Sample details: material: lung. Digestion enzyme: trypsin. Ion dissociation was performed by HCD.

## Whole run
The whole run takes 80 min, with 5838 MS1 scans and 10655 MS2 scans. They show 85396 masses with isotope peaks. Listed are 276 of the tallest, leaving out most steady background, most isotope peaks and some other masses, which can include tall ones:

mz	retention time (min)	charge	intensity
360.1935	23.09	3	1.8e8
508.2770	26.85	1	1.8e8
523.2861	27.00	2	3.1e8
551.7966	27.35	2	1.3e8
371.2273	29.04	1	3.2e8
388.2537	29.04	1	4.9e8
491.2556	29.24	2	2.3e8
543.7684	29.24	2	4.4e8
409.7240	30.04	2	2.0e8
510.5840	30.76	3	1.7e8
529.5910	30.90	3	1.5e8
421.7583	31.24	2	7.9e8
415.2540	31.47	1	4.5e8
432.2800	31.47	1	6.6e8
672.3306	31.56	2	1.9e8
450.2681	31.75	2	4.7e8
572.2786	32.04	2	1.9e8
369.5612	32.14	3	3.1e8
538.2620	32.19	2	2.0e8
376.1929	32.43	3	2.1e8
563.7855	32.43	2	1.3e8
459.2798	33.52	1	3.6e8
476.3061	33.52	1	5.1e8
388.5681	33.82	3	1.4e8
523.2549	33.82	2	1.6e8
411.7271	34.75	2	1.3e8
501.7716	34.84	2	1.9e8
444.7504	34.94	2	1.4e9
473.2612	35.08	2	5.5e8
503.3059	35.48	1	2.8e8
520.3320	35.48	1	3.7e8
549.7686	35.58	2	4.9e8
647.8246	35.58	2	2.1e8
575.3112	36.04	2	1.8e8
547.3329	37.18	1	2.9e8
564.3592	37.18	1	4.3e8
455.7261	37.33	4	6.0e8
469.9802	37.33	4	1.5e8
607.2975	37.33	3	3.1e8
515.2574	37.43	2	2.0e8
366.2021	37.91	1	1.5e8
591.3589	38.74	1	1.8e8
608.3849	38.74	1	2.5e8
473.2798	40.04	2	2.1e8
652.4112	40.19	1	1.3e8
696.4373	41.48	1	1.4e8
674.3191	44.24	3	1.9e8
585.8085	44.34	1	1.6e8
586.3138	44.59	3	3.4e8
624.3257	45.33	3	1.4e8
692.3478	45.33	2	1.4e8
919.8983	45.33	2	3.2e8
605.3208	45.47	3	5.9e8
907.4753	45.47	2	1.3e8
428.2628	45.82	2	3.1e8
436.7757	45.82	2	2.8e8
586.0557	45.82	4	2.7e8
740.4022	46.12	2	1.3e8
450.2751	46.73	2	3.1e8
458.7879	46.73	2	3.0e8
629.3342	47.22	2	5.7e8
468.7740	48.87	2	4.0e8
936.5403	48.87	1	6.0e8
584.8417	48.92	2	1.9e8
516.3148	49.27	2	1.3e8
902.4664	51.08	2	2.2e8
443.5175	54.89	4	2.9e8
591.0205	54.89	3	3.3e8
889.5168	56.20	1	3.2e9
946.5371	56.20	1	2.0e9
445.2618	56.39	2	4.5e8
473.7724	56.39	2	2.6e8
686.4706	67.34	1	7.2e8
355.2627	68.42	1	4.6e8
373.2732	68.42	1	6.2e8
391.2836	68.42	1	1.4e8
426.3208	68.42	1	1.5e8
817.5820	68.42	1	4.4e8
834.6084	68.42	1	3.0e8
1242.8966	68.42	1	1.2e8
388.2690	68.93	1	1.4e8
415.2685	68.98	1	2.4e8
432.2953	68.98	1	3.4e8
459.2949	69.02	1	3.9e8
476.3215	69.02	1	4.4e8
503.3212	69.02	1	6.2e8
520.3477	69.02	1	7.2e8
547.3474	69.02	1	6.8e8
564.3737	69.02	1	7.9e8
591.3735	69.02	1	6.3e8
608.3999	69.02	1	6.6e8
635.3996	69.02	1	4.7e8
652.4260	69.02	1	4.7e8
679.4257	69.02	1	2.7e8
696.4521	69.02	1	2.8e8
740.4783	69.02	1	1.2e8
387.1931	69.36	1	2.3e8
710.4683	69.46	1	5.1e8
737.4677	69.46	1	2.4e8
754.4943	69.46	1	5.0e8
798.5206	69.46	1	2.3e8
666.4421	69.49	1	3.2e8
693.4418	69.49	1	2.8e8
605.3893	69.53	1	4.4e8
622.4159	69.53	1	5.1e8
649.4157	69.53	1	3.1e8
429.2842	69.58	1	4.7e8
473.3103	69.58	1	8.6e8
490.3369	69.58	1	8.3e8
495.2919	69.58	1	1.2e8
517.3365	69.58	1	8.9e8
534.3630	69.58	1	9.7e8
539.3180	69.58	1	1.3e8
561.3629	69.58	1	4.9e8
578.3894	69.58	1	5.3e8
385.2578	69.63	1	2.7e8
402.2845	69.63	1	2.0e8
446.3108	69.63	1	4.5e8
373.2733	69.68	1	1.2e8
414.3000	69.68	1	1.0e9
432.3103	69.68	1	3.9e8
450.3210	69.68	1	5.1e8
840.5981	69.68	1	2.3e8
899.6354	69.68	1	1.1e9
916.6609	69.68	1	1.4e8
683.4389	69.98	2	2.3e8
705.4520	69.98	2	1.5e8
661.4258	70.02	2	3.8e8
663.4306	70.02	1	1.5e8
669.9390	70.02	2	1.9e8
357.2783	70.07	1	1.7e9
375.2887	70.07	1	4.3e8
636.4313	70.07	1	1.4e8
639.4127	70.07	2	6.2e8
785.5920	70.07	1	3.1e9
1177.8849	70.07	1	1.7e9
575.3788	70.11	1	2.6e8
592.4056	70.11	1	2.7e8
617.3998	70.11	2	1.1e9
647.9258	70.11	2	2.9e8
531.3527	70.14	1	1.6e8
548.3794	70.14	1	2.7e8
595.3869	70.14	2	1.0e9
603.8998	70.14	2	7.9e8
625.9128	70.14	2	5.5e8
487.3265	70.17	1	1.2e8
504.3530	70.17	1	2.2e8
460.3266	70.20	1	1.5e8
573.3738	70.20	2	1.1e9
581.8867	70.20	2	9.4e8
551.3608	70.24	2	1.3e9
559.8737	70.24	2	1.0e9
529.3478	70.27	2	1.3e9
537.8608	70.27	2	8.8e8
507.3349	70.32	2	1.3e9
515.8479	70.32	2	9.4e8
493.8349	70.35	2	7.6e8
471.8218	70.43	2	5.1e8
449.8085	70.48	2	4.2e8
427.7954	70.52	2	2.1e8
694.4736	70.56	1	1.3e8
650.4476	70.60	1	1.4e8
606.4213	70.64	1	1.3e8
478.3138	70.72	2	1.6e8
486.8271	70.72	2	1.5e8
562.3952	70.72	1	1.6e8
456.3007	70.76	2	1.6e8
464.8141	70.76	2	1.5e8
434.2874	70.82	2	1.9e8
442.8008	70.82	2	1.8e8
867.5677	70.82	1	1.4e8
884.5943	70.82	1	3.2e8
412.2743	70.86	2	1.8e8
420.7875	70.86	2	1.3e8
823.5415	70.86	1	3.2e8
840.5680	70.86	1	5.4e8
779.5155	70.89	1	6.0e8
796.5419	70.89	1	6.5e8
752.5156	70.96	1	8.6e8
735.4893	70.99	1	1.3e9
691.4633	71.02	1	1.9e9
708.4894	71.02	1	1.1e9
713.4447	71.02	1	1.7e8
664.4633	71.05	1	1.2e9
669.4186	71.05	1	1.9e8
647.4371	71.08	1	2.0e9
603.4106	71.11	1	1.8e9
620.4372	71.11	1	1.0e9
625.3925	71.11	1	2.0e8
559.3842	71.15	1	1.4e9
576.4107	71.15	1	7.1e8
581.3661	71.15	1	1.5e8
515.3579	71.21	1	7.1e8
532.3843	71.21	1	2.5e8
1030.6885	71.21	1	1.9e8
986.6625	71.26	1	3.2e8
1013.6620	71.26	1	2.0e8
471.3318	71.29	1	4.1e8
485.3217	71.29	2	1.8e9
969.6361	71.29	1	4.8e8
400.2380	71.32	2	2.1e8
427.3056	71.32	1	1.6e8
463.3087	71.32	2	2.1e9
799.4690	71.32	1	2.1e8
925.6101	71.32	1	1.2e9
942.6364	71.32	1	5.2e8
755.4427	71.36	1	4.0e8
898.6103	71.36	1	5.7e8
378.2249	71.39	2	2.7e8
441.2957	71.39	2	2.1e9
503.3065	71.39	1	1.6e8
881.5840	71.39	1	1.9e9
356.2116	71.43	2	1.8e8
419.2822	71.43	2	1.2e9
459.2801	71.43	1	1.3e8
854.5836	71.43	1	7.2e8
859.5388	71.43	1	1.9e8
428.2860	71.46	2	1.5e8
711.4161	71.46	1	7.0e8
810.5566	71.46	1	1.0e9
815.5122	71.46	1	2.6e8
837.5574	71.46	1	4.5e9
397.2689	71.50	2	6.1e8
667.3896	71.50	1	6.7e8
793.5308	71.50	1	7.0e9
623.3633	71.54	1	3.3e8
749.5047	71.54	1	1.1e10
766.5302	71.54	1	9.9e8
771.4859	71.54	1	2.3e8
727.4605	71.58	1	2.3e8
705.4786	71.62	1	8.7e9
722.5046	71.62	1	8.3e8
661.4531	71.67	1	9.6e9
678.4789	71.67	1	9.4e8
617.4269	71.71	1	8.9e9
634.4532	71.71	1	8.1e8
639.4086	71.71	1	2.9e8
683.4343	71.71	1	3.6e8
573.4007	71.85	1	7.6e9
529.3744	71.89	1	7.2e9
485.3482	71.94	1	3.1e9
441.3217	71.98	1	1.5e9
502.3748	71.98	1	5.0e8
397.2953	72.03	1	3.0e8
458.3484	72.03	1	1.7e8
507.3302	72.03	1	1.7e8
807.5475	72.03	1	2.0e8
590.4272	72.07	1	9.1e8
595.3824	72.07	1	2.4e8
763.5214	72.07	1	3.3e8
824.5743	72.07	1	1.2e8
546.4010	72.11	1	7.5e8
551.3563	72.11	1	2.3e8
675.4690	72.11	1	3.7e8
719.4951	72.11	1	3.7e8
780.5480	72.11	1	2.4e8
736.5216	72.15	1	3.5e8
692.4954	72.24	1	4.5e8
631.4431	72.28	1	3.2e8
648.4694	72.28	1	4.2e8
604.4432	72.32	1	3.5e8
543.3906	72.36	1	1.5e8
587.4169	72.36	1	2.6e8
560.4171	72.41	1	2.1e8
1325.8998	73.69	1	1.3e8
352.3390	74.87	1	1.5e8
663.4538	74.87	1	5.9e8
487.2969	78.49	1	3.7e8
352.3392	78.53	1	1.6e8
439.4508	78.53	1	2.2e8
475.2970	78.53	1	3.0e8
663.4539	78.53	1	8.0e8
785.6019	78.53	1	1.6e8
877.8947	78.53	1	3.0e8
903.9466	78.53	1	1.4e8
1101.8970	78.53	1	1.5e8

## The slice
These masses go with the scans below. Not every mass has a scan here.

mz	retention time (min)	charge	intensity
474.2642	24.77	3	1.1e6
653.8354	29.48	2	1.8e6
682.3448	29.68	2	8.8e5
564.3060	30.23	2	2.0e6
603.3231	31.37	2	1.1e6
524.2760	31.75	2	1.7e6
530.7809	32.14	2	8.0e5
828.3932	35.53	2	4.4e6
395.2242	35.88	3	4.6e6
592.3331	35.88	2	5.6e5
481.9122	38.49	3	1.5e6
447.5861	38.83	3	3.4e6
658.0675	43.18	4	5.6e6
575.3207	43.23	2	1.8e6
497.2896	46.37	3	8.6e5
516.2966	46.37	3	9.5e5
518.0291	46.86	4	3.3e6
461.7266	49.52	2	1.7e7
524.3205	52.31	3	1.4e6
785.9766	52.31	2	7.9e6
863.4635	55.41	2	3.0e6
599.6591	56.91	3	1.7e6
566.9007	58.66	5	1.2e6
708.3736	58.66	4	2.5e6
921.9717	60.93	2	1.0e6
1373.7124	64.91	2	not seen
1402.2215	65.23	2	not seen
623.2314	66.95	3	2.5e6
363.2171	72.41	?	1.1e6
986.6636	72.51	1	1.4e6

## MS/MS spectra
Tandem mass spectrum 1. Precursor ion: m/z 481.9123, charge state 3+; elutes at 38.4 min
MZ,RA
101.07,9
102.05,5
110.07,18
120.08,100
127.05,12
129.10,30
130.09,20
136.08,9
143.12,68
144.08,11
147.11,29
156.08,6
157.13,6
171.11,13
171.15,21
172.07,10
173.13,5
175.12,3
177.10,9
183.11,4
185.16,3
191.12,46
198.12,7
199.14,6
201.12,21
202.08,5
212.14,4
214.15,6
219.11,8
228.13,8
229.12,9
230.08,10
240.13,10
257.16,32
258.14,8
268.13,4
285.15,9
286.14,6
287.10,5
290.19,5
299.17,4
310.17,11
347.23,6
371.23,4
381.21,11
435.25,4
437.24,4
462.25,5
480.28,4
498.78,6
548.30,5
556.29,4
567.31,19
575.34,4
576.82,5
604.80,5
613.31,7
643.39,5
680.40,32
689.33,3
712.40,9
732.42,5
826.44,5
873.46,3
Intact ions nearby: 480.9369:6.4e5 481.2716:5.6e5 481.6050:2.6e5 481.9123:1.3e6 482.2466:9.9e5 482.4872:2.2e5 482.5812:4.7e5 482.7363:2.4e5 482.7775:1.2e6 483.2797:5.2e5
First choice: AFNDGLNHLDSLK
Conf.: very high, 99%
Assignments:
mz,ion
120.08,immonium F
191.12,a2
129.10,y1-18
147.11,y1
130.09,y1-17
110.07,immonium H
285.15,internal GLN
712.40,y6
219.11,b2
613.31,y11(2+)
347.23,y3
498.78,y9(2+)
286.14,internal DGL
604.80,y11-17(2+)
287.10,internal NDG
826.44,y7
462.25,y4
556.29,y10(2+)
575.34,y5

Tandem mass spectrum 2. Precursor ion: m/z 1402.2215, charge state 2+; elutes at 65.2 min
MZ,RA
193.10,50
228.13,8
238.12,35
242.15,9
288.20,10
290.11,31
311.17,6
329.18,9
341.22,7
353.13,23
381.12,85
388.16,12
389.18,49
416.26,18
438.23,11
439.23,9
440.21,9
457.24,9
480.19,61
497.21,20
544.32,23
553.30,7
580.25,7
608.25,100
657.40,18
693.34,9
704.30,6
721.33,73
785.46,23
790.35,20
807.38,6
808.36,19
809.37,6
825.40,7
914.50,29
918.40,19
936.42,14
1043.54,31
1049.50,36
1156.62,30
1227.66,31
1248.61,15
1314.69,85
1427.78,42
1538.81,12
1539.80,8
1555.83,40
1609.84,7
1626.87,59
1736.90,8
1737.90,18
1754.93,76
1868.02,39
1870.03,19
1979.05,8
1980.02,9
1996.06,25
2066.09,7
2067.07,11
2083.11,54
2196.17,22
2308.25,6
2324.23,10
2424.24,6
First choice: [+57.0215]-YC[+57.0215]VQLSQIQAQISALEEQLQQIR
Conf.: high, 90%
Assignments:
mz,ion
608.25,b4
381.12,b2
1314.69,y11
1754.93,y15
721.33,b5
480.19,b3
1626.87,y14
2083.11,y18
193.10,a1
1427.78,y12
1555.83,y13
1868.02,y16
1049.50,b8
1227.66,y10
1043.54,y8
1156.62,y9
914.50,y7
1996.06,y17
785.46,y6
353.13,a2
544.32,y4
2196.17,y19
790.35,b6-18
918.40,b7-18
808.36,b6
416.26,y3
657.40,y5
1737.90,y15-17
936.42,b7
388.16,internal C[+57.0215]VQ
1538.81,y13-17
2067.07,y18-17 iso1
288.20,y2
2324.23,y20
457.24,internal QLSQ
693.34,a5
242.15,internal QL
329.18,internal QLS
1736.90,y15-18
228.13,internal VQ
1979.05,y17-17
341.22,internal VQL
1609.84,y14-17
2066.09,y18-17
580.25,a4
704.30,b5-17
311.17,internal QLS-18

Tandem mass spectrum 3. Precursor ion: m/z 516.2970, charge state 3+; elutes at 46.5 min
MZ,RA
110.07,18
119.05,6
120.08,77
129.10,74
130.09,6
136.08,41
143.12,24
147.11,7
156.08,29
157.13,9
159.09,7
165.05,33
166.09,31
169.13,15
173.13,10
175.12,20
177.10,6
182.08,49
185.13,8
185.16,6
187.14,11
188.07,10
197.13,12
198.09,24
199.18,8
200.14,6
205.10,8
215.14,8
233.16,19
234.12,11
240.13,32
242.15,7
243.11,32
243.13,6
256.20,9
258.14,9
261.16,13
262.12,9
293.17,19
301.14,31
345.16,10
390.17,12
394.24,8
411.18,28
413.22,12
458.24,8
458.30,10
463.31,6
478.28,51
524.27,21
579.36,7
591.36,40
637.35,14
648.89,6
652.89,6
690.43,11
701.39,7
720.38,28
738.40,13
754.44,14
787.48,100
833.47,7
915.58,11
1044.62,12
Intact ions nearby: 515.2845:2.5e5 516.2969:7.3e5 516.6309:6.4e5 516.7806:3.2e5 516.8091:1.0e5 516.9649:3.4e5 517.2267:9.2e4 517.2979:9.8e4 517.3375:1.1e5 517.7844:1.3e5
First choice: [+57.0215]-ANFLEKPVLGFVR
Conf.: moderate, 65%
Assignments:
mz,ion
787.48,y7
120.08,immonium F
478.28,y4
591.36,y5
243.11,b2
175.12,y1
637.35,b11(2+)
390.17,b3
1044.62,y9
915.58,y8
690.43,y6
458.30,y8(2+)
394.24,y7(2+)
579.36,y10(2+)
652.89,y11(2+)

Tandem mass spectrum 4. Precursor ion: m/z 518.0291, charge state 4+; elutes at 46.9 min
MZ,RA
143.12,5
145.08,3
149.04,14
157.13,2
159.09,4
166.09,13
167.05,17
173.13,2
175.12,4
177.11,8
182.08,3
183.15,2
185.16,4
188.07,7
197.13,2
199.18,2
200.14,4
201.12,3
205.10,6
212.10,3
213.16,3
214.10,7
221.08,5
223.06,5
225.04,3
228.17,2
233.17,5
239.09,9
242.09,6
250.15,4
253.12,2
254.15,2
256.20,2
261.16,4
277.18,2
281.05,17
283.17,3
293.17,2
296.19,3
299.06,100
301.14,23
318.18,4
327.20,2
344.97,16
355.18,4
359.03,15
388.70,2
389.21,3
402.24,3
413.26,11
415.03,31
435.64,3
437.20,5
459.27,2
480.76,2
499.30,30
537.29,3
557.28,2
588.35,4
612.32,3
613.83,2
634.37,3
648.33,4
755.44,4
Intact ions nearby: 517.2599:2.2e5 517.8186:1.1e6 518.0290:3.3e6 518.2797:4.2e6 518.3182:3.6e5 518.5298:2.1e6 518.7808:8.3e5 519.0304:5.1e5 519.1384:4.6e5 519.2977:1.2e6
First choice: no confident match

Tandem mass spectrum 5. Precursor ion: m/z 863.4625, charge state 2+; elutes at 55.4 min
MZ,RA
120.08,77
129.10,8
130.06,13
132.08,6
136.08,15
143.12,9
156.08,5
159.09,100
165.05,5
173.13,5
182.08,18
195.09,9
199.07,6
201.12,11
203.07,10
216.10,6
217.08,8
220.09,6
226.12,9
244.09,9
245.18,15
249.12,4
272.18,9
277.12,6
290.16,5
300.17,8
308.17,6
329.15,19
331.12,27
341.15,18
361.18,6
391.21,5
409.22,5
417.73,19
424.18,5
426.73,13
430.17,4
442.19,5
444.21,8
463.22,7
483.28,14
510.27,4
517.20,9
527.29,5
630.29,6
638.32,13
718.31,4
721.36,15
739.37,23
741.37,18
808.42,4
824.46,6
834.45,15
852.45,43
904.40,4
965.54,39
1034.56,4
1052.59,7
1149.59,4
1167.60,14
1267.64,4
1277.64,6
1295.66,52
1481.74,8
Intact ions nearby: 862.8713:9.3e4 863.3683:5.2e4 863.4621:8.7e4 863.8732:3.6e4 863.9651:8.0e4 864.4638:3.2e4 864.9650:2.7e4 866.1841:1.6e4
First choice: HGLTTGATLISDQWLL
Conf.: very high, 99%
Assignments:
mz,ion
159.09,immonium W
1295.66,b13
852.45,b9
965.54,b10
331.12,internal SDQ
739.37,b8
417.73,b9-18(2+)
741.37,b14(2+)
834.45,b9-18
245.18,y2
721.36,b8-18
1167.60,b12
483.28,b10(2+)
638.32,b7
426.73,b9(2+)
201.12,internal IS
203.07,internal SD
195.09,b2
517.20,internal SDQW
244.09,internal DQ
272.18,internal WL-28
444.21,internal ISDQ
300.17,internal WL
1481.74,b14
308.17,b3
216.10,internal DQ-28
361.18,b8-18(2+)
1277.64,b13-18
824.46,a9
290.16,b3-18
391.21,b4-18
173.13,internal IS-28
409.22,b4
1034.56,b11-18
510.27,b5
430.17,internal DQW
1149.59,b12-18

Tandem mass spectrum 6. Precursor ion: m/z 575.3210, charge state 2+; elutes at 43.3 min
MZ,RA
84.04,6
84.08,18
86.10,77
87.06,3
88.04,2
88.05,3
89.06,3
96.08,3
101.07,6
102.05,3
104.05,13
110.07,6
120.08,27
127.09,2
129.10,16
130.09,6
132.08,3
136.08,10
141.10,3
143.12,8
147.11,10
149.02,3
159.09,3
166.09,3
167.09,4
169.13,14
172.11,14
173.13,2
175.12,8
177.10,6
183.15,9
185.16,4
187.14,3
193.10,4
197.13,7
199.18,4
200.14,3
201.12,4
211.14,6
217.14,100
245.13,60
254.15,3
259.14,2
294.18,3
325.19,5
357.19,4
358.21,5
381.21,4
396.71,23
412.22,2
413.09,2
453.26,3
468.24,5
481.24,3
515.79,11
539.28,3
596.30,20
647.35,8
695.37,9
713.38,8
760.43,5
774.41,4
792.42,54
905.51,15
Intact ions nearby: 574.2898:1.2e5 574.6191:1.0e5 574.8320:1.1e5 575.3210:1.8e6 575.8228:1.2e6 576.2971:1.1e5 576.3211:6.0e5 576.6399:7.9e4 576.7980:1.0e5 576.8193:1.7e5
First choice: MILPVGASSFK
Conf.: very high, 99%
Assignments:
mz,ion
217.14,a2
86.10,immonium L/I
245.13,b2
792.42,y8
120.08,immonium F
396.71,y8(2+)
596.30,y6
84.08,immonium K-17
129.10,y1-18
905.51,y9
169.13,internal PV-28
104.05,immonium M
147.11,y1
695.37,y7
183.15,internal LP-28
197.13,internal PV
211.14,internal LP
130.09,y1-17
468.24,y4
325.19,internal PVGA
358.21,b3
381.21,y3
774.41,y8-18
453.26,y9(2+)
254.15,internal PVG
294.18,y2
539.28,y5
412.22,internal PVGAS

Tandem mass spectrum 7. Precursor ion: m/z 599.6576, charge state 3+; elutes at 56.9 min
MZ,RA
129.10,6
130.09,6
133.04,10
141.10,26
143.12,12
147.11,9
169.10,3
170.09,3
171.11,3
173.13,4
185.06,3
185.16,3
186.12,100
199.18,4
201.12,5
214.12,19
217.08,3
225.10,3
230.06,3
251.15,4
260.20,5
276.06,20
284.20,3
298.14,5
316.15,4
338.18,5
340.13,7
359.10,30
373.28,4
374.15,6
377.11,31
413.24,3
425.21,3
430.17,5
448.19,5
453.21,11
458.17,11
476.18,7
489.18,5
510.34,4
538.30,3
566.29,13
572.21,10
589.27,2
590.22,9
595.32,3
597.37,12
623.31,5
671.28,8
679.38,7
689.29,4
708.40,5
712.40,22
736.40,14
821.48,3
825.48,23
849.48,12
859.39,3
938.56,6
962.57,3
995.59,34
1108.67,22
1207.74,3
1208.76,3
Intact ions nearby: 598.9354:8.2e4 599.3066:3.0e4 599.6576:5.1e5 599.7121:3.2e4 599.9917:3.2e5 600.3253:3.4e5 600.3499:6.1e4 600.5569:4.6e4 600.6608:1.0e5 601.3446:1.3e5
First choice: [+57.0215]-GVC[+57.0215]DTVLGLLDSHLIK
Conf.: moderate, 75%
Assignments:
mz,ion
186.12,a2
995.59,y9
377.11,internal C[+57.0215]DT
359.10,internal C[+57.0215]DT-18
825.48,y7
712.40,y6
1108.67,y10
276.06,internal C[+57.0215]D
214.12,b2
597.37,y5
143.12,internal LG-28
453.21,internal LDSH
572.21,b5-18
133.04,immonium C(cam)
590.22,b5
147.11,y1
671.28,b6-18
476.18,internal VC[+57.0215]DT
340.13,internal DSH
129.10,y1-18
130.09,y1-17
938.56,y8
374.15,b3
338.18,internal SHL
298.14,internal DTV-18
260.20,y2
489.18,b4
201.12,internal TV
510.34,y4
316.15,internal DTV
373.28,y3
173.13,internal TV-28
251.15,internal HL
689.29,b6
1207.74,y11
171.11,internal LG
413.24,y7(2+)
217.08,internal DT
225.10,internal SH
284.20,internal LGL
859.39,b8

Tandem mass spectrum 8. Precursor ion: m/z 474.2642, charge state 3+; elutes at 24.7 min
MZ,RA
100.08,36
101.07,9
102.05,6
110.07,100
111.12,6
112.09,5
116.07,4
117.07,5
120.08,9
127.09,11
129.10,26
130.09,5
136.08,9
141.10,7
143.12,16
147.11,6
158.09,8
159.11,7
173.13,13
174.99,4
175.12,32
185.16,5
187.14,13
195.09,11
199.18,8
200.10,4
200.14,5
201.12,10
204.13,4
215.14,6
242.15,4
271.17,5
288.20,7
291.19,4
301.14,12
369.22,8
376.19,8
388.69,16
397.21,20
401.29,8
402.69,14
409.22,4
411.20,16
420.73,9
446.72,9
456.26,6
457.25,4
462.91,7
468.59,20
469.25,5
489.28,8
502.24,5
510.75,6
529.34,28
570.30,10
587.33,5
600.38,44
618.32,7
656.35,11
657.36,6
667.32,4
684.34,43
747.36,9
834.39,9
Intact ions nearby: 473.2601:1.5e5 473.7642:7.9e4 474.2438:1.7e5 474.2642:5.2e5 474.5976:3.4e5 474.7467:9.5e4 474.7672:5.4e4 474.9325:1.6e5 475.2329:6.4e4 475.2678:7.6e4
First choice: [+57.0215]-RLENNHAQLLR
Conf.: moderate, 70%
Lower-ranked matches: RLE[+57.0215]NNHAQLLR - very low, 5%
The doubt is over which residue is modified.
Assignments, taking the likeliest candidate:
mz,ion
110.07,immonium H
600.38,y5
684.34,b5
175.12,y1
529.34,y4
468.59,precursor-17(3+)
411.20,b6(2+)
402.69,b6-17(2+)
656.35,a5
570.30,b4
446.72,b7(2+)
101.07,immonium Q
158.09,y1-17
369.22,y6(2+)
401.29,y3
288.20,y2
510.75,b8(2+)
102.05,immonium E
456.26,b3
502.24,b8-17(2+)
271.17,y2-17
112.09,immonium R-17
200.10,internal AQ
242.15,internal QL
667.32,b5-17

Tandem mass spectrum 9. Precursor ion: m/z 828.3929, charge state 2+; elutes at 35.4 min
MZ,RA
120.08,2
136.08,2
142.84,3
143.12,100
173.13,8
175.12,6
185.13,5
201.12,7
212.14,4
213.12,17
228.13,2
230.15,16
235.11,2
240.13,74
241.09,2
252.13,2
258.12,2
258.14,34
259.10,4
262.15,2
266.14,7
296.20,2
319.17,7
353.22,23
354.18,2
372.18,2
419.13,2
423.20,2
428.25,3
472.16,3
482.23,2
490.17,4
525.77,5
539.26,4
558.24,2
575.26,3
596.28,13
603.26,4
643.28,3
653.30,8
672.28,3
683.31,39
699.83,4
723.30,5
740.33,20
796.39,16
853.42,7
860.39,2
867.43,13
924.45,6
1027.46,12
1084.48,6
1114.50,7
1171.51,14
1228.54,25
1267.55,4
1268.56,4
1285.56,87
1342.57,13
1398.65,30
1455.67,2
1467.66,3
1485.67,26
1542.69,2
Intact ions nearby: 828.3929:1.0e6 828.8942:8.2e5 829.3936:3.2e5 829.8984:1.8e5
First choice: [+57.0215]-ISIGGGSC[+57.0215]AISGGYGSR
Conf.: moderate, 65%
Assignments:
mz,ion
143.12,a1
1285.56,y14
240.13,b2-18
683.31,y7
258.14,b2
1398.65,y15
1485.67,y16
1228.54,y13
353.22,b3-18
230.15,a2
796.39,y8
1171.51,y12
867.43,y9
596.28,y6
1027.46,y10
173.13,internal SI-28
1114.50,y11
319.17,y3
201.12,internal SI
175.12,y1
185.13,internal AI
699.83,y15(2+)
259.10,internal GGGS
539.26,y5
1268.56,y14-18 iso1
1267.55,y14-18
428.25,b4
1467.66,y16-18
643.28,y14(2+)
482.23,y4
860.39,b9
262.15,y2
136.08,immonium Y
228.13,internal IGG

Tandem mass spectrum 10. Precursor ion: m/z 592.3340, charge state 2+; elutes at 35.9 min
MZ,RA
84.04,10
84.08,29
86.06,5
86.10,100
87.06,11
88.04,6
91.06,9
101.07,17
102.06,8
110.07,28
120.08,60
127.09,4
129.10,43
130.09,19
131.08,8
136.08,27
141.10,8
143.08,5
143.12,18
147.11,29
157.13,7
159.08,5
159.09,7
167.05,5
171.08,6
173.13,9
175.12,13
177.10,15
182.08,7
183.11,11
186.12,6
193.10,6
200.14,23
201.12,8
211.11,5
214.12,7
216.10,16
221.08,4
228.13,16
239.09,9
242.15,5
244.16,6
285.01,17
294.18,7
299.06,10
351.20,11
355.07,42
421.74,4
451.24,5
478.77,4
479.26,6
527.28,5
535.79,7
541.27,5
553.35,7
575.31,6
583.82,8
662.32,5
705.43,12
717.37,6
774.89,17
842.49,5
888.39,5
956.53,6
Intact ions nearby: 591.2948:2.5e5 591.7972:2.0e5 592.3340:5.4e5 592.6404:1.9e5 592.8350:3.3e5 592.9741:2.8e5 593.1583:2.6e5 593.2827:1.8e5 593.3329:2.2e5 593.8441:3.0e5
First choice: LNNHLLQGFK
Conf.: very high, 99%
Assignments:
mz,ion
86.10,immonium L/I
120.08,immonium F
129.10,y1-18
147.11,y1
84.08,immonium K-17
110.07,immonium H
200.14,a2
130.09,y1-17
101.07,immonium Q
228.13,b2
705.43,y6
87.06,immonium N
351.20,y3
84.04,immonium Q-17
583.82,precursor-17(2+)
535.79,y9(2+)
294.18,y2
956.53,y8
479.26,y4
527.28,y9-17(2+)
842.49,y7
211.11,b2-17
242.15,internal LQ
421.74,y7(2+)
478.77,y8(2+)

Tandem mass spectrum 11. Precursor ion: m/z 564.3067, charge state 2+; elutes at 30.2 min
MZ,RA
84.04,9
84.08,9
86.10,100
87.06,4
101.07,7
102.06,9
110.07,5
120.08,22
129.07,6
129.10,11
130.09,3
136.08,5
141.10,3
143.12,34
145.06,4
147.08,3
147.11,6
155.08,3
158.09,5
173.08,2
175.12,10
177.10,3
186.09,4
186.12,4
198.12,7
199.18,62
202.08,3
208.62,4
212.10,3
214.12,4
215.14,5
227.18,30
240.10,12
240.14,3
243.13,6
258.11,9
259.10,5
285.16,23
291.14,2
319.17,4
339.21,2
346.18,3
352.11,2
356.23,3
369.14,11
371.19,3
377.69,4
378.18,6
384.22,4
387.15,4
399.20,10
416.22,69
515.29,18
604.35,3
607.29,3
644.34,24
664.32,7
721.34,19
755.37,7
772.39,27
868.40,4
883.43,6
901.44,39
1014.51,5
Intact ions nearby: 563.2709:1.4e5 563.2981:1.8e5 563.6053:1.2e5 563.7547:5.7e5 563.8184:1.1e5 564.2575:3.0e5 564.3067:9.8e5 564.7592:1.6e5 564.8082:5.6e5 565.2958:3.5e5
First choice: LLEQEVPGSR
Conf.: very high, 99%
Assignments:
mz,ion
86.10,immonium L/I
416.22,y4
199.18,a2
901.44,y8
227.18,b2
772.39,y7
644.34,y6
515.29,y5
240.10,internal EQ-18
369.14,internal EQE-18
399.20,y4-17
175.12,y1
84.04,immonium E-18
258.11,internal EQ
102.06,immonium E
101.07,immonium Q
755.37,y7-17
883.43,y8-18
243.13,internal LE
158.09,y1-17
215.14,internal LE-28
1014.51,y9
377.69,y7-18(2+)
145.06,internal GS
387.15,internal EQE
319.17,y3
155.08,internal PG
371.19,internal LEQ

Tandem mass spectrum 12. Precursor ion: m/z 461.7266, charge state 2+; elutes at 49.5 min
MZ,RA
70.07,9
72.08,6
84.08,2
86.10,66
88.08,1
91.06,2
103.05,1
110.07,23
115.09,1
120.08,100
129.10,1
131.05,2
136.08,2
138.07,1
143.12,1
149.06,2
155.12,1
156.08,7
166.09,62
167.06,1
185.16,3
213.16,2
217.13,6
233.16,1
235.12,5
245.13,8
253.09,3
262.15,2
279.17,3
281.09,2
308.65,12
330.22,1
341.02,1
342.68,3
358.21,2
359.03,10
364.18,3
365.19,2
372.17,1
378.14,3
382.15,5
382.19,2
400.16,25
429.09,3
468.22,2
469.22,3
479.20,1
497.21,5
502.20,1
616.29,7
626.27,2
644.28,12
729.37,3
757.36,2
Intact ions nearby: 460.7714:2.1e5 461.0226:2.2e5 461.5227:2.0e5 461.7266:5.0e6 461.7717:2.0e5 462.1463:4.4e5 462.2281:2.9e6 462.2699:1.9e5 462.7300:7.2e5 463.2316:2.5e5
First choice: FDHPFLF
Conf.: high, 85%
Assignments:
mz,ion
120.08,immonium F
86.10,immonium L/I
166.09,y1
400.16,b3
110.07,immonium H
644.28,b5
70.07,immonium P
245.13,internal PF
616.29,a5
217.13,internal PF-28
497.21,b4
382.15,b3-18
235.12,internal HP
469.22,a4
279.17,y2
253.09,internal DH
729.37,a6
382.19,internal HPF
358.21,internal PFL
757.36,b6
626.27,b5-18
372.17,a3
479.20,b4-18

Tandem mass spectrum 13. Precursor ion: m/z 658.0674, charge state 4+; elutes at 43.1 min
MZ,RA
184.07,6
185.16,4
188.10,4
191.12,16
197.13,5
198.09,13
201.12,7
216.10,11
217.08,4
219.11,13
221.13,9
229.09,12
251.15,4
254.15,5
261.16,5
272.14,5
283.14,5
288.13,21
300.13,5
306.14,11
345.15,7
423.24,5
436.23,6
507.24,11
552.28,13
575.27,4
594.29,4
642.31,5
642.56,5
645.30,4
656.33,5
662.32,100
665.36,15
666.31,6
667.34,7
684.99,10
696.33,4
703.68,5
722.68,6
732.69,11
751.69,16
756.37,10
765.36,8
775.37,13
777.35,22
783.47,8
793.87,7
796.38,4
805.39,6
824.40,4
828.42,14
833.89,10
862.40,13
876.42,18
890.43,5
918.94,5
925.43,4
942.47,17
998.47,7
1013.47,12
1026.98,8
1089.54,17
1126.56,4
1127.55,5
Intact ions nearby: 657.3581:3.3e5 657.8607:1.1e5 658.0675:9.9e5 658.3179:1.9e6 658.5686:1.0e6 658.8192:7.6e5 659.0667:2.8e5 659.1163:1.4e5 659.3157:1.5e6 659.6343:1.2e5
First choice: [+57.0215]-GTFASLSELHC[+57.0215]DKLHVDPENFR
Conf.: low, 60%
Lower-ranked matches: GTFASLSELH[+57.0215]C[+57.0215]DKLHVDPENFR - very low, 10%
The doubt is over which residue is modified.
Assignments, taking the likeliest candidate:
mz,ion
662.32,y5
777.35,y6
288.13,internal FAS-18
876.42,y7
191.12,internal FA-28
219.11,internal FA
198.09,b2-18
1013.47,y8
507.24,y8(2+)
306.14,internal FAS
732.69,y18(3+)
216.10,b2
756.37,y19(3+)
833.89,y13(2+)
765.36,y12(2+)
201.12,internal SL
998.47,y16(2+)
345.15,b3-18
436.23,y3
805.39,y20(3+)
283.14,y4(2+)
890.43,y14(2+)
703.68,y17(3+)
645.30,y5-17
1126.56,y9
188.10,a2
217.08,internal SE
251.15,internal LH

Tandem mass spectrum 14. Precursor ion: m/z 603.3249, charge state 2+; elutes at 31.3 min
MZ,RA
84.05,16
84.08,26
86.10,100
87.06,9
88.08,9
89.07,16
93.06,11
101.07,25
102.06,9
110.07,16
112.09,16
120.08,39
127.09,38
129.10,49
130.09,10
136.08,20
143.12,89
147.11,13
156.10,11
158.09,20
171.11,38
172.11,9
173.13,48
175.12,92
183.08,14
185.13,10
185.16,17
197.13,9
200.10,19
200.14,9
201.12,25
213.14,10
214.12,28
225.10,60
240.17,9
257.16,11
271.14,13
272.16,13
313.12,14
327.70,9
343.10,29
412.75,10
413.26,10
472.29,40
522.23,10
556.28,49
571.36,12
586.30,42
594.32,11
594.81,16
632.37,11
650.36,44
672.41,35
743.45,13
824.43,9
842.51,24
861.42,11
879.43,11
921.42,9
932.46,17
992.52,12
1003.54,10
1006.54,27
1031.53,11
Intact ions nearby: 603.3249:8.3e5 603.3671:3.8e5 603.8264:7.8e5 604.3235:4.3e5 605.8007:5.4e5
First choice: [+57.0215]-RLNDFASAVR
Conf.: moderate, 80%
Assignments:
mz,ion
86.10,immonium L/I
175.12,y1
556.28,b4
650.36,y6
120.08,immonium F
158.09,y1-17
932.46,b8
594.81,precursor-17(2+)
112.09,immonium R-17
992.52,y9
1031.53,b9
879.43,y8
257.16,y2-17
594.32,precursor-18(2+)
861.42,b7
1003.54,a9
413.26,a3
87.06,immonium N

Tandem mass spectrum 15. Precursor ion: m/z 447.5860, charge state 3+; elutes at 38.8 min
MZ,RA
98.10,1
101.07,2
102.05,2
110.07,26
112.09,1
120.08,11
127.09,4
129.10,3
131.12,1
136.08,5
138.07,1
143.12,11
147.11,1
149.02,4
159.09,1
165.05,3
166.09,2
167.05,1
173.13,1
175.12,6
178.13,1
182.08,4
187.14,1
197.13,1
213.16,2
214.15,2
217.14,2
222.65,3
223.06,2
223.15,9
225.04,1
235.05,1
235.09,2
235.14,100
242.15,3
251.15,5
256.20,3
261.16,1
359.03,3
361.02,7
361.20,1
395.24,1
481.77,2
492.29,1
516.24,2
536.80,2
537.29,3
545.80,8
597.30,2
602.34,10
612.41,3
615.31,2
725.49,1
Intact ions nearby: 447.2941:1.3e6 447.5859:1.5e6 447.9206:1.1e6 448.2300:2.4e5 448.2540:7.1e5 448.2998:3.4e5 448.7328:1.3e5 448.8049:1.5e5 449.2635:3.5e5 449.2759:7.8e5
First choice: HLQLFEELRR
Conf.: very high, 99%
Assignments:
mz,ion
110.07,immonium H
120.08,immonium F
602.34,y9(2+)
223.15,a2
545.80,y8(2+)
175.12,y1
251.15,b2
537.29,y8-17(2+)
222.65,y3(2+)
101.07,immonium Q
481.77,y7(2+)
536.80,y8-18(2+)
102.05,immonium E
361.20,b3-18
112.09,immonium R-17
492.29,b4

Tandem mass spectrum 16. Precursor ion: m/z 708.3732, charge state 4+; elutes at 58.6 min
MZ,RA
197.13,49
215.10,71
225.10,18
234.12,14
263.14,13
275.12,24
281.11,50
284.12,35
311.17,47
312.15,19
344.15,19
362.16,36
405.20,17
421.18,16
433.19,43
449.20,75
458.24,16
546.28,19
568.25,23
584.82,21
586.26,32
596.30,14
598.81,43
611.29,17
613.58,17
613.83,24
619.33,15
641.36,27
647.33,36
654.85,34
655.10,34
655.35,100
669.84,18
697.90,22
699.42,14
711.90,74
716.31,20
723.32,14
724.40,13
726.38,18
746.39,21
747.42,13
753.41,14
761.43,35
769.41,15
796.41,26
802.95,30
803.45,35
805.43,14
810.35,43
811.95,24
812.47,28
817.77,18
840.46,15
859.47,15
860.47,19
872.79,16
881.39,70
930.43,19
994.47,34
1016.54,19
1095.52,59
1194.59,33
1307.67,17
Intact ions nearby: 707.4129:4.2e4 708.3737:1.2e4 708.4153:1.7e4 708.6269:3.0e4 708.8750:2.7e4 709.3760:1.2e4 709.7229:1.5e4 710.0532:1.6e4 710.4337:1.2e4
First choice: VDPVNFKLLSHC[+57.0215]LLVTLASHHPADF
Conf.: very high, 99%
Assignments:
mz,ion
655.35,y23(4+) iso2
449.20,y4
215.10,b2
881.39,y8
1095.52,y10
281.11,y2
311.17,internal PVN
433.19,internal ASHH
810.35,y7
362.16,internal SHH
284.12,internal PAD
654.85,y23(4+)
655.10,y23(4+) iso1
994.47,y9
1194.59,y11
586.26,y5
568.25,y5-18
344.15,internal SHH-18
1307.67,y12
872.79,y23(3+)
458.24,internal PVNF
421.18,internal HPAD
859.47,b15-18(2+)
769.41,y20(3+)
699.42,internal PVNFKL
723.32,y6

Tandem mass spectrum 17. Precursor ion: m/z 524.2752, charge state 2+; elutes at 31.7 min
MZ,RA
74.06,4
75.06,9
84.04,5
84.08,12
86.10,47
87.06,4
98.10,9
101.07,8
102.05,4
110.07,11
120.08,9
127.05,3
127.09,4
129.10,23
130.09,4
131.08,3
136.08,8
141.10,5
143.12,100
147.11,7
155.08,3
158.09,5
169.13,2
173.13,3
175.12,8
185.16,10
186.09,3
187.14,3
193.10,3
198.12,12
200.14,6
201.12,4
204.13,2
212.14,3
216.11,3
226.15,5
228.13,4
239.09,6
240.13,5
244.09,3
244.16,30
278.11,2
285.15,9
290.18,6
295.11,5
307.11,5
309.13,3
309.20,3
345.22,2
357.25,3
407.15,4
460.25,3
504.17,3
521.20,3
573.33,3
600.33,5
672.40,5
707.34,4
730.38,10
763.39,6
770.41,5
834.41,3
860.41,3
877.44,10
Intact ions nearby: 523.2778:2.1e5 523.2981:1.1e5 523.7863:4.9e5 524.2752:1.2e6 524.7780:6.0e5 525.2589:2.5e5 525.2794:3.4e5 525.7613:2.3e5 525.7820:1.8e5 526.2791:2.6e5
First choice: [+57.0215]-INYGGEIPK
Conf.: high, 90%
Assignments:
mz,ion
143.12,a1
86.10,immonium L/I
244.16,y2
129.10,y1-18
84.08,immonium K-17
877.44,y8
285.15,b2
136.08,immonium Y
147.11,y1
763.39,y7
600.33,y6
226.15,y2-18
84.04,immonium E-18
130.09,y1-17
87.06,immonium N
407.15,internal YGGE
102.05,immonium E
244.09,internal GGE
357.25,y3
860.41,y8-17
278.11,internal NY

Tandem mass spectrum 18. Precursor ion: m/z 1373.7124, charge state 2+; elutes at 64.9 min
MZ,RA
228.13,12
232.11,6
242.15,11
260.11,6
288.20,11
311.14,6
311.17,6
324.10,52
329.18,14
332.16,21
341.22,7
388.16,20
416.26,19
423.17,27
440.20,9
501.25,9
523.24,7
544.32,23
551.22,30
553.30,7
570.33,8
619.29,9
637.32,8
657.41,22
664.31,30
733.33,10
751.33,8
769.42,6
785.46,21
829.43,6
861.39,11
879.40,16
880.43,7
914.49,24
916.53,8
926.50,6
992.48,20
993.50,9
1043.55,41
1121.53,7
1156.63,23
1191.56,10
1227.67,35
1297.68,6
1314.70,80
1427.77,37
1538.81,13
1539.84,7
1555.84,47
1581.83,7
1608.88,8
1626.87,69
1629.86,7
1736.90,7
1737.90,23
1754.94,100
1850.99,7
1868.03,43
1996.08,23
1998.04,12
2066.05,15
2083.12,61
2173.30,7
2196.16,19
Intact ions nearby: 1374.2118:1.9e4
Compared with scan 2, this peptide measures about 57.02 Da lighter. Shared peaks include that scan's y12, y13, y14, y15, y16, y17, y18 and y19. Shifted by that mass: that scan's b2 to 324.10, b3 to 423.17, b4 to 551.22, b5 to 664.31, b6 to 751.33.
First choice: YC[+57.0215]VQLSQIQAQISALEEQLQQIR
Conf.: very high, 99%
Assignments:
mz,ion
1754.94,y15
1314.70,y11
1626.87,y14
2083.12,y18
324.10,b2
1555.84,y13
1868.03,y16
1043.55,y8
1427.77,y12
1227.67,y10
664.31,b5
551.22,b4
423.17,b3
914.49,y7
1737.90,y15-17
544.32,y4
1156.63,y9
1996.08,y17
657.41,y5
785.46,y6
992.48,b8
388.16,internal C[+57.0215]VQ
2196.16,y19
416.26,y3
879.40,b7
2066.05,y18-17
329.18,internal QLS
1538.81,y13-17
228.13,internal VQ
288.20,y2
242.15,internal QL
861.39,b7-18
1191.56,b10
733.33,b6-18
501.25,internal C[+57.0215]VQL
751.33,b6
1608.88,y14-18
341.22,internal VQL
1736.90,y15-18
1850.99,y16-17
232.11,internal C[+57.0215]V-28
1297.68,y11-17
311.17,internal QLS-18
260.11,internal C[+57.0215]V
769.42,y13-18(2+)

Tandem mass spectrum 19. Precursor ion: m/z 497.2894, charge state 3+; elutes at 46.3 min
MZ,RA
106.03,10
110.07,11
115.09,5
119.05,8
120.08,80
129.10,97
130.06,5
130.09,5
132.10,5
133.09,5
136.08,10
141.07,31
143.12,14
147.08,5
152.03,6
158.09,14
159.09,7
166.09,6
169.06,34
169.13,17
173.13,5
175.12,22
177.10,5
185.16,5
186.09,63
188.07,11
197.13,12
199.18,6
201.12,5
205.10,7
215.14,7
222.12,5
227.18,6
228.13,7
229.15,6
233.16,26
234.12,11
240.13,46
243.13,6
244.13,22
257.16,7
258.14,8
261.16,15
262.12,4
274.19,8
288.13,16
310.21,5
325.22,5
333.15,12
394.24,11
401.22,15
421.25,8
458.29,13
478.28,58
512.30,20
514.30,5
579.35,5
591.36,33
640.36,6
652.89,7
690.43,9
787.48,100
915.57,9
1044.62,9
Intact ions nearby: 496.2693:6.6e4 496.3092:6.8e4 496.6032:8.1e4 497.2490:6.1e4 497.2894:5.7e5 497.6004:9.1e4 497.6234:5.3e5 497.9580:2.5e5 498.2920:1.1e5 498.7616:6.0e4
First choice: ANFLEKPVLGFVR
Conf.: very high, 99%
Assignments:
mz,ion
787.48,y7
120.08,immonium F
186.09,b2
478.28,y4
240.13,internal EK-18
169.06,b2-17
591.36,y5
233.16,internal FL-28
175.12,y1
169.13,internal PV-28
261.16,internal FL
158.09,a2
458.29,y8(2+)
197.13,internal PV
333.15,b3
394.24,y7(2+)
234.12,internal NF-28
690.43,y6
915.57,y8
1044.62,y9
258.14,internal EK
274.19,y2
421.25,y3
257.16,y2-17
652.89,y11(2+)
205.10,internal GF
215.14,internal LE-28
243.13,internal LE
514.30,internal PVLGF
177.10,internal GF-28
325.22,internal KPV
310.21,internal PVL
579.35,y10(2+)
262.12,internal NF

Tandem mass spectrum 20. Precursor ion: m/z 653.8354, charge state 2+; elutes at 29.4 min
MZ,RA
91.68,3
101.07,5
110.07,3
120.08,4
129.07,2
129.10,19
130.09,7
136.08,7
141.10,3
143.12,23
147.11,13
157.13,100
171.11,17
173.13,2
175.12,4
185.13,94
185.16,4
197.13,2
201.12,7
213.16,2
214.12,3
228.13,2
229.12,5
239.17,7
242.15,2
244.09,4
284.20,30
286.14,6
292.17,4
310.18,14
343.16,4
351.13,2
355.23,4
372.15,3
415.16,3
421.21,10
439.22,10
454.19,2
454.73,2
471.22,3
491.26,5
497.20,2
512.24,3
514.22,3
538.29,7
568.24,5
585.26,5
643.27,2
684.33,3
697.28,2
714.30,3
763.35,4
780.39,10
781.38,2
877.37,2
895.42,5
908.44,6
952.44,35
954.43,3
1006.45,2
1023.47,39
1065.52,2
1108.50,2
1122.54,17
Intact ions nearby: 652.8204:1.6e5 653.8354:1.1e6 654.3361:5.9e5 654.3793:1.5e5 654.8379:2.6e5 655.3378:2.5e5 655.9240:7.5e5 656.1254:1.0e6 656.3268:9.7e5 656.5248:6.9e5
First choice: AIVAGDQNVEYK
Conf.: very high, 99%
Assignments:
mz,ion
157.13,a2
185.13,b2
1023.47,y9
952.44,y8
284.20,b3
143.12,internal VA-28
129.10,y1-18
1122.54,y10
171.11,internal VA
310.18,y2
147.11,y1
439.22,y3
780.39,y6
421.21,y3-18
538.29,y4
201.12,internal VE-28
130.09,y1-17
136.08,immonium Y
101.07,immonium Q
895.42,y7
229.12,internal VE
292.17,y2-18
185.16,internal IV-28
244.09,internal DQ
355.23,b4
343.16,internal NVE
214.12,internal NV
415.16,internal GDQN
512.24,y9(2+)
372.15,internal AGDQ
228.13,internal VAG
213.16,internal IV
129.07,internal AG
1006.45,y9-17

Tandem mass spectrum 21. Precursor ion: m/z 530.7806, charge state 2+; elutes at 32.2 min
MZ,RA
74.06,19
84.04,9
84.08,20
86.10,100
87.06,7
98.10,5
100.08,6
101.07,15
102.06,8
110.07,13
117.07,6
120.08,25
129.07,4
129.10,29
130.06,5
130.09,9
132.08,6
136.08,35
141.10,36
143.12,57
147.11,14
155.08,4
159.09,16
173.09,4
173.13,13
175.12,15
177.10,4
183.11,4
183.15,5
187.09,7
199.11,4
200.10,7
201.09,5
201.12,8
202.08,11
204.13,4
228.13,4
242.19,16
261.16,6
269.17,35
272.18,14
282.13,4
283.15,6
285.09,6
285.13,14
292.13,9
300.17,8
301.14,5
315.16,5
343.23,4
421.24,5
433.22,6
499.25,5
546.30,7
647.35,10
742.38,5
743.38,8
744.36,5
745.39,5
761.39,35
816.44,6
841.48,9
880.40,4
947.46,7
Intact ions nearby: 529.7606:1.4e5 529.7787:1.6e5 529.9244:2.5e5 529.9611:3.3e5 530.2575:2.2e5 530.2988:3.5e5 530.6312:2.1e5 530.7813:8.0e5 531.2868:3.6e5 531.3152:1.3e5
First choice: IWNTLNSGR
Conf.: very high, 99%
Assignments:
mz,ion
86.10,immonium L/I
761.39,y7
74.06,immonium T
159.09,immonium W
175.12,y1
272.18,a2
647.35,y6
300.17,b2
743.38,y7-18
87.06,immonium N
947.46,y8
546.30,y5
433.22,y4
315.16,internal LNS
742.38,b6
744.36,y7-17

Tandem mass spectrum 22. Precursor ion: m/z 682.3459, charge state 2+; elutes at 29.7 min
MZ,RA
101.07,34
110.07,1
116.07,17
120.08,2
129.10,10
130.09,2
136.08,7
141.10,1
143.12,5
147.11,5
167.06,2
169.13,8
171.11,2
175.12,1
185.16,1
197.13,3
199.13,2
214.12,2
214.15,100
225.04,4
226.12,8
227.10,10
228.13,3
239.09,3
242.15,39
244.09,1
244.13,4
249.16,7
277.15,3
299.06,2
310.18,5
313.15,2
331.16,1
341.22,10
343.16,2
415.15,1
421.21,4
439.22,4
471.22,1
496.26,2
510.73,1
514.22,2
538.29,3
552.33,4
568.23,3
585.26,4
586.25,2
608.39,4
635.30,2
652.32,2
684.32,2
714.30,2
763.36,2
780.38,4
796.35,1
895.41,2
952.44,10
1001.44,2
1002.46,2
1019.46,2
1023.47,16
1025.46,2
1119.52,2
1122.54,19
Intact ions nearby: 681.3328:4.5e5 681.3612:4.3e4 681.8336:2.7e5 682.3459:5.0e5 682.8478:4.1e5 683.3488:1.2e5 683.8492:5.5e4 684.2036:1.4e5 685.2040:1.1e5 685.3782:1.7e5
Against scan 20, this peptide measures about 57.02 Da heavier. Recurring here: that scan's y2, y3, y4, y6, y7, y8, y9 and y10. Shifted by that mass: scan 20's b2 to 242.15, b3 to 341.22.
First choice: [+57.0215]-AIVAGDQNVEYK
Conf.: moderate, 70%
Assignments:
mz,ion
214.15,a2
242.15,b2
101.07,a1
1122.54,y10
1023.47,y9
952.44,y8
129.10,y1-18
341.22,b3
136.08,immonium Y
310.18,y2
147.11,y1
143.12,internal VA-28
780.38,y6
439.22,y3
421.21,y3-18
228.13,internal VAG
538.29,y4
635.30,y5-17
130.09,y1-17
171.11,internal VA
652.32,y5
343.16,internal NVE
763.36,y6-17
895.41,y7
244.09,internal DQ
415.15,internal GDQN
471.22,internal QNVE

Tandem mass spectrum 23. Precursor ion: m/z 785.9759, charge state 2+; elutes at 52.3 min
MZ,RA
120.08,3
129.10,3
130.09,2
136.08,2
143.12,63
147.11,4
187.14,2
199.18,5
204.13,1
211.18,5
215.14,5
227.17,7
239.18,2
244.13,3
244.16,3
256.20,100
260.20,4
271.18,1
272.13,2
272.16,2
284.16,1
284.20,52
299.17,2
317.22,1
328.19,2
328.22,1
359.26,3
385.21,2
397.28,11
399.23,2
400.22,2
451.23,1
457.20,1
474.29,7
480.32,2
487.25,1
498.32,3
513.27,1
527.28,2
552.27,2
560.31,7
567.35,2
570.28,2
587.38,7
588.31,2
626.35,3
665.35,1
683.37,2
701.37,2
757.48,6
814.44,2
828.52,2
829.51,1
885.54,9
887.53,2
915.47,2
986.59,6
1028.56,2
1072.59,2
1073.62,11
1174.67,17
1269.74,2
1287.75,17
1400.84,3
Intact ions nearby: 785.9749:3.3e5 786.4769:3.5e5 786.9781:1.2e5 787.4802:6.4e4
First choice: [+57.0215]-LLLTSTGAGIIDVIK
Conf.: high, 85%
Assignments:
mz,ion
256.20,a2
143.12,a1
284.20,b2
1174.67,y12
1287.75,y13
397.28,b3
1073.62,y11
885.54,y9
474.29,y4
227.17,internal LL
587.38,y5
757.48,y7
986.59,y10
199.18,internal LL-28
215.14,internal LT
260.20,y2
147.11,y1
359.26,y3
498.32,b4
129.10,y1-18
1400.84,y14
1269.74,y13-18
299.17,internal GAGI
328.19,internal IDV
828.52,y8
187.14,internal LT-28
480.32,b4-18
130.09,y1-17
567.35,b5-18
399.23,internal GIID
328.22,internal LLT

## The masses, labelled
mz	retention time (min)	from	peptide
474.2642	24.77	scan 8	[+57.0215]-RLENNHAQLLR (uncertain)
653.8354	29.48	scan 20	AIVAGDQNVEYK
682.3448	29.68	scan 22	[+57.0215]-AIVAGDQNVEYK (uncertain)
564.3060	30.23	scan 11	LLEQEVPGSR
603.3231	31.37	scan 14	[+57.0215]-RLNDFASAVR (uncertain)
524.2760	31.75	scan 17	[+57.0215]-INYGGEIPK
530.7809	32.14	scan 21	IWNTLNSGR
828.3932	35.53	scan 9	[+57.0215]-ISIGGGSC[+57.0215]AISGGYGSR (uncertain)
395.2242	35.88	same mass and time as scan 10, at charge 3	LNNHLLQGFK
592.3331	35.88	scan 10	LNNHLLQGFK
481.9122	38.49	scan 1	AFNDGLNHLDSLK
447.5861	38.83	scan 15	HLQLFEELRR
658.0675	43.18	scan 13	[+57.0215]-GTFASLSELHC[+57.0215]DKLHVDPENFR (uncertain)
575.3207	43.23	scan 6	MILPVGASSFK
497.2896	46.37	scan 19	ANFLEKPVLGFVR
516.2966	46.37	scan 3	[+57.0215]-ANFLEKPVLGFVR (uncertain)
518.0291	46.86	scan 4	unlabelled
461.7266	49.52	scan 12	FDHPFLF
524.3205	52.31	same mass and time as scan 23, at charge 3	[+57.0215]-LLLTSTGAGIIDVIK
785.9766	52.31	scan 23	[+57.0215]-LLLTSTGAGIIDVIK
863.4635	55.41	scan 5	HGLTTGATLISDQWLL
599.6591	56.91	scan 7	[+57.0215]-GVC[+57.0215]DTVLGLLDSHLIK (uncertain)
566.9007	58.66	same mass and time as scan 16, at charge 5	VDPVNFKLLSHC[+57.0215]LLVTLASHHPADF
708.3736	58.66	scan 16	VDPVNFKLLSHC[+57.0215]LLVTLASHHPADF
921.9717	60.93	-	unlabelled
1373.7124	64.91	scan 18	YC[+57.0215]VQLSQIQAQISALEEQLQQIR
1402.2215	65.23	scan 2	[+57.0215]-YC[+57.0215]VQLSQIQAQISALEEQLQQIR
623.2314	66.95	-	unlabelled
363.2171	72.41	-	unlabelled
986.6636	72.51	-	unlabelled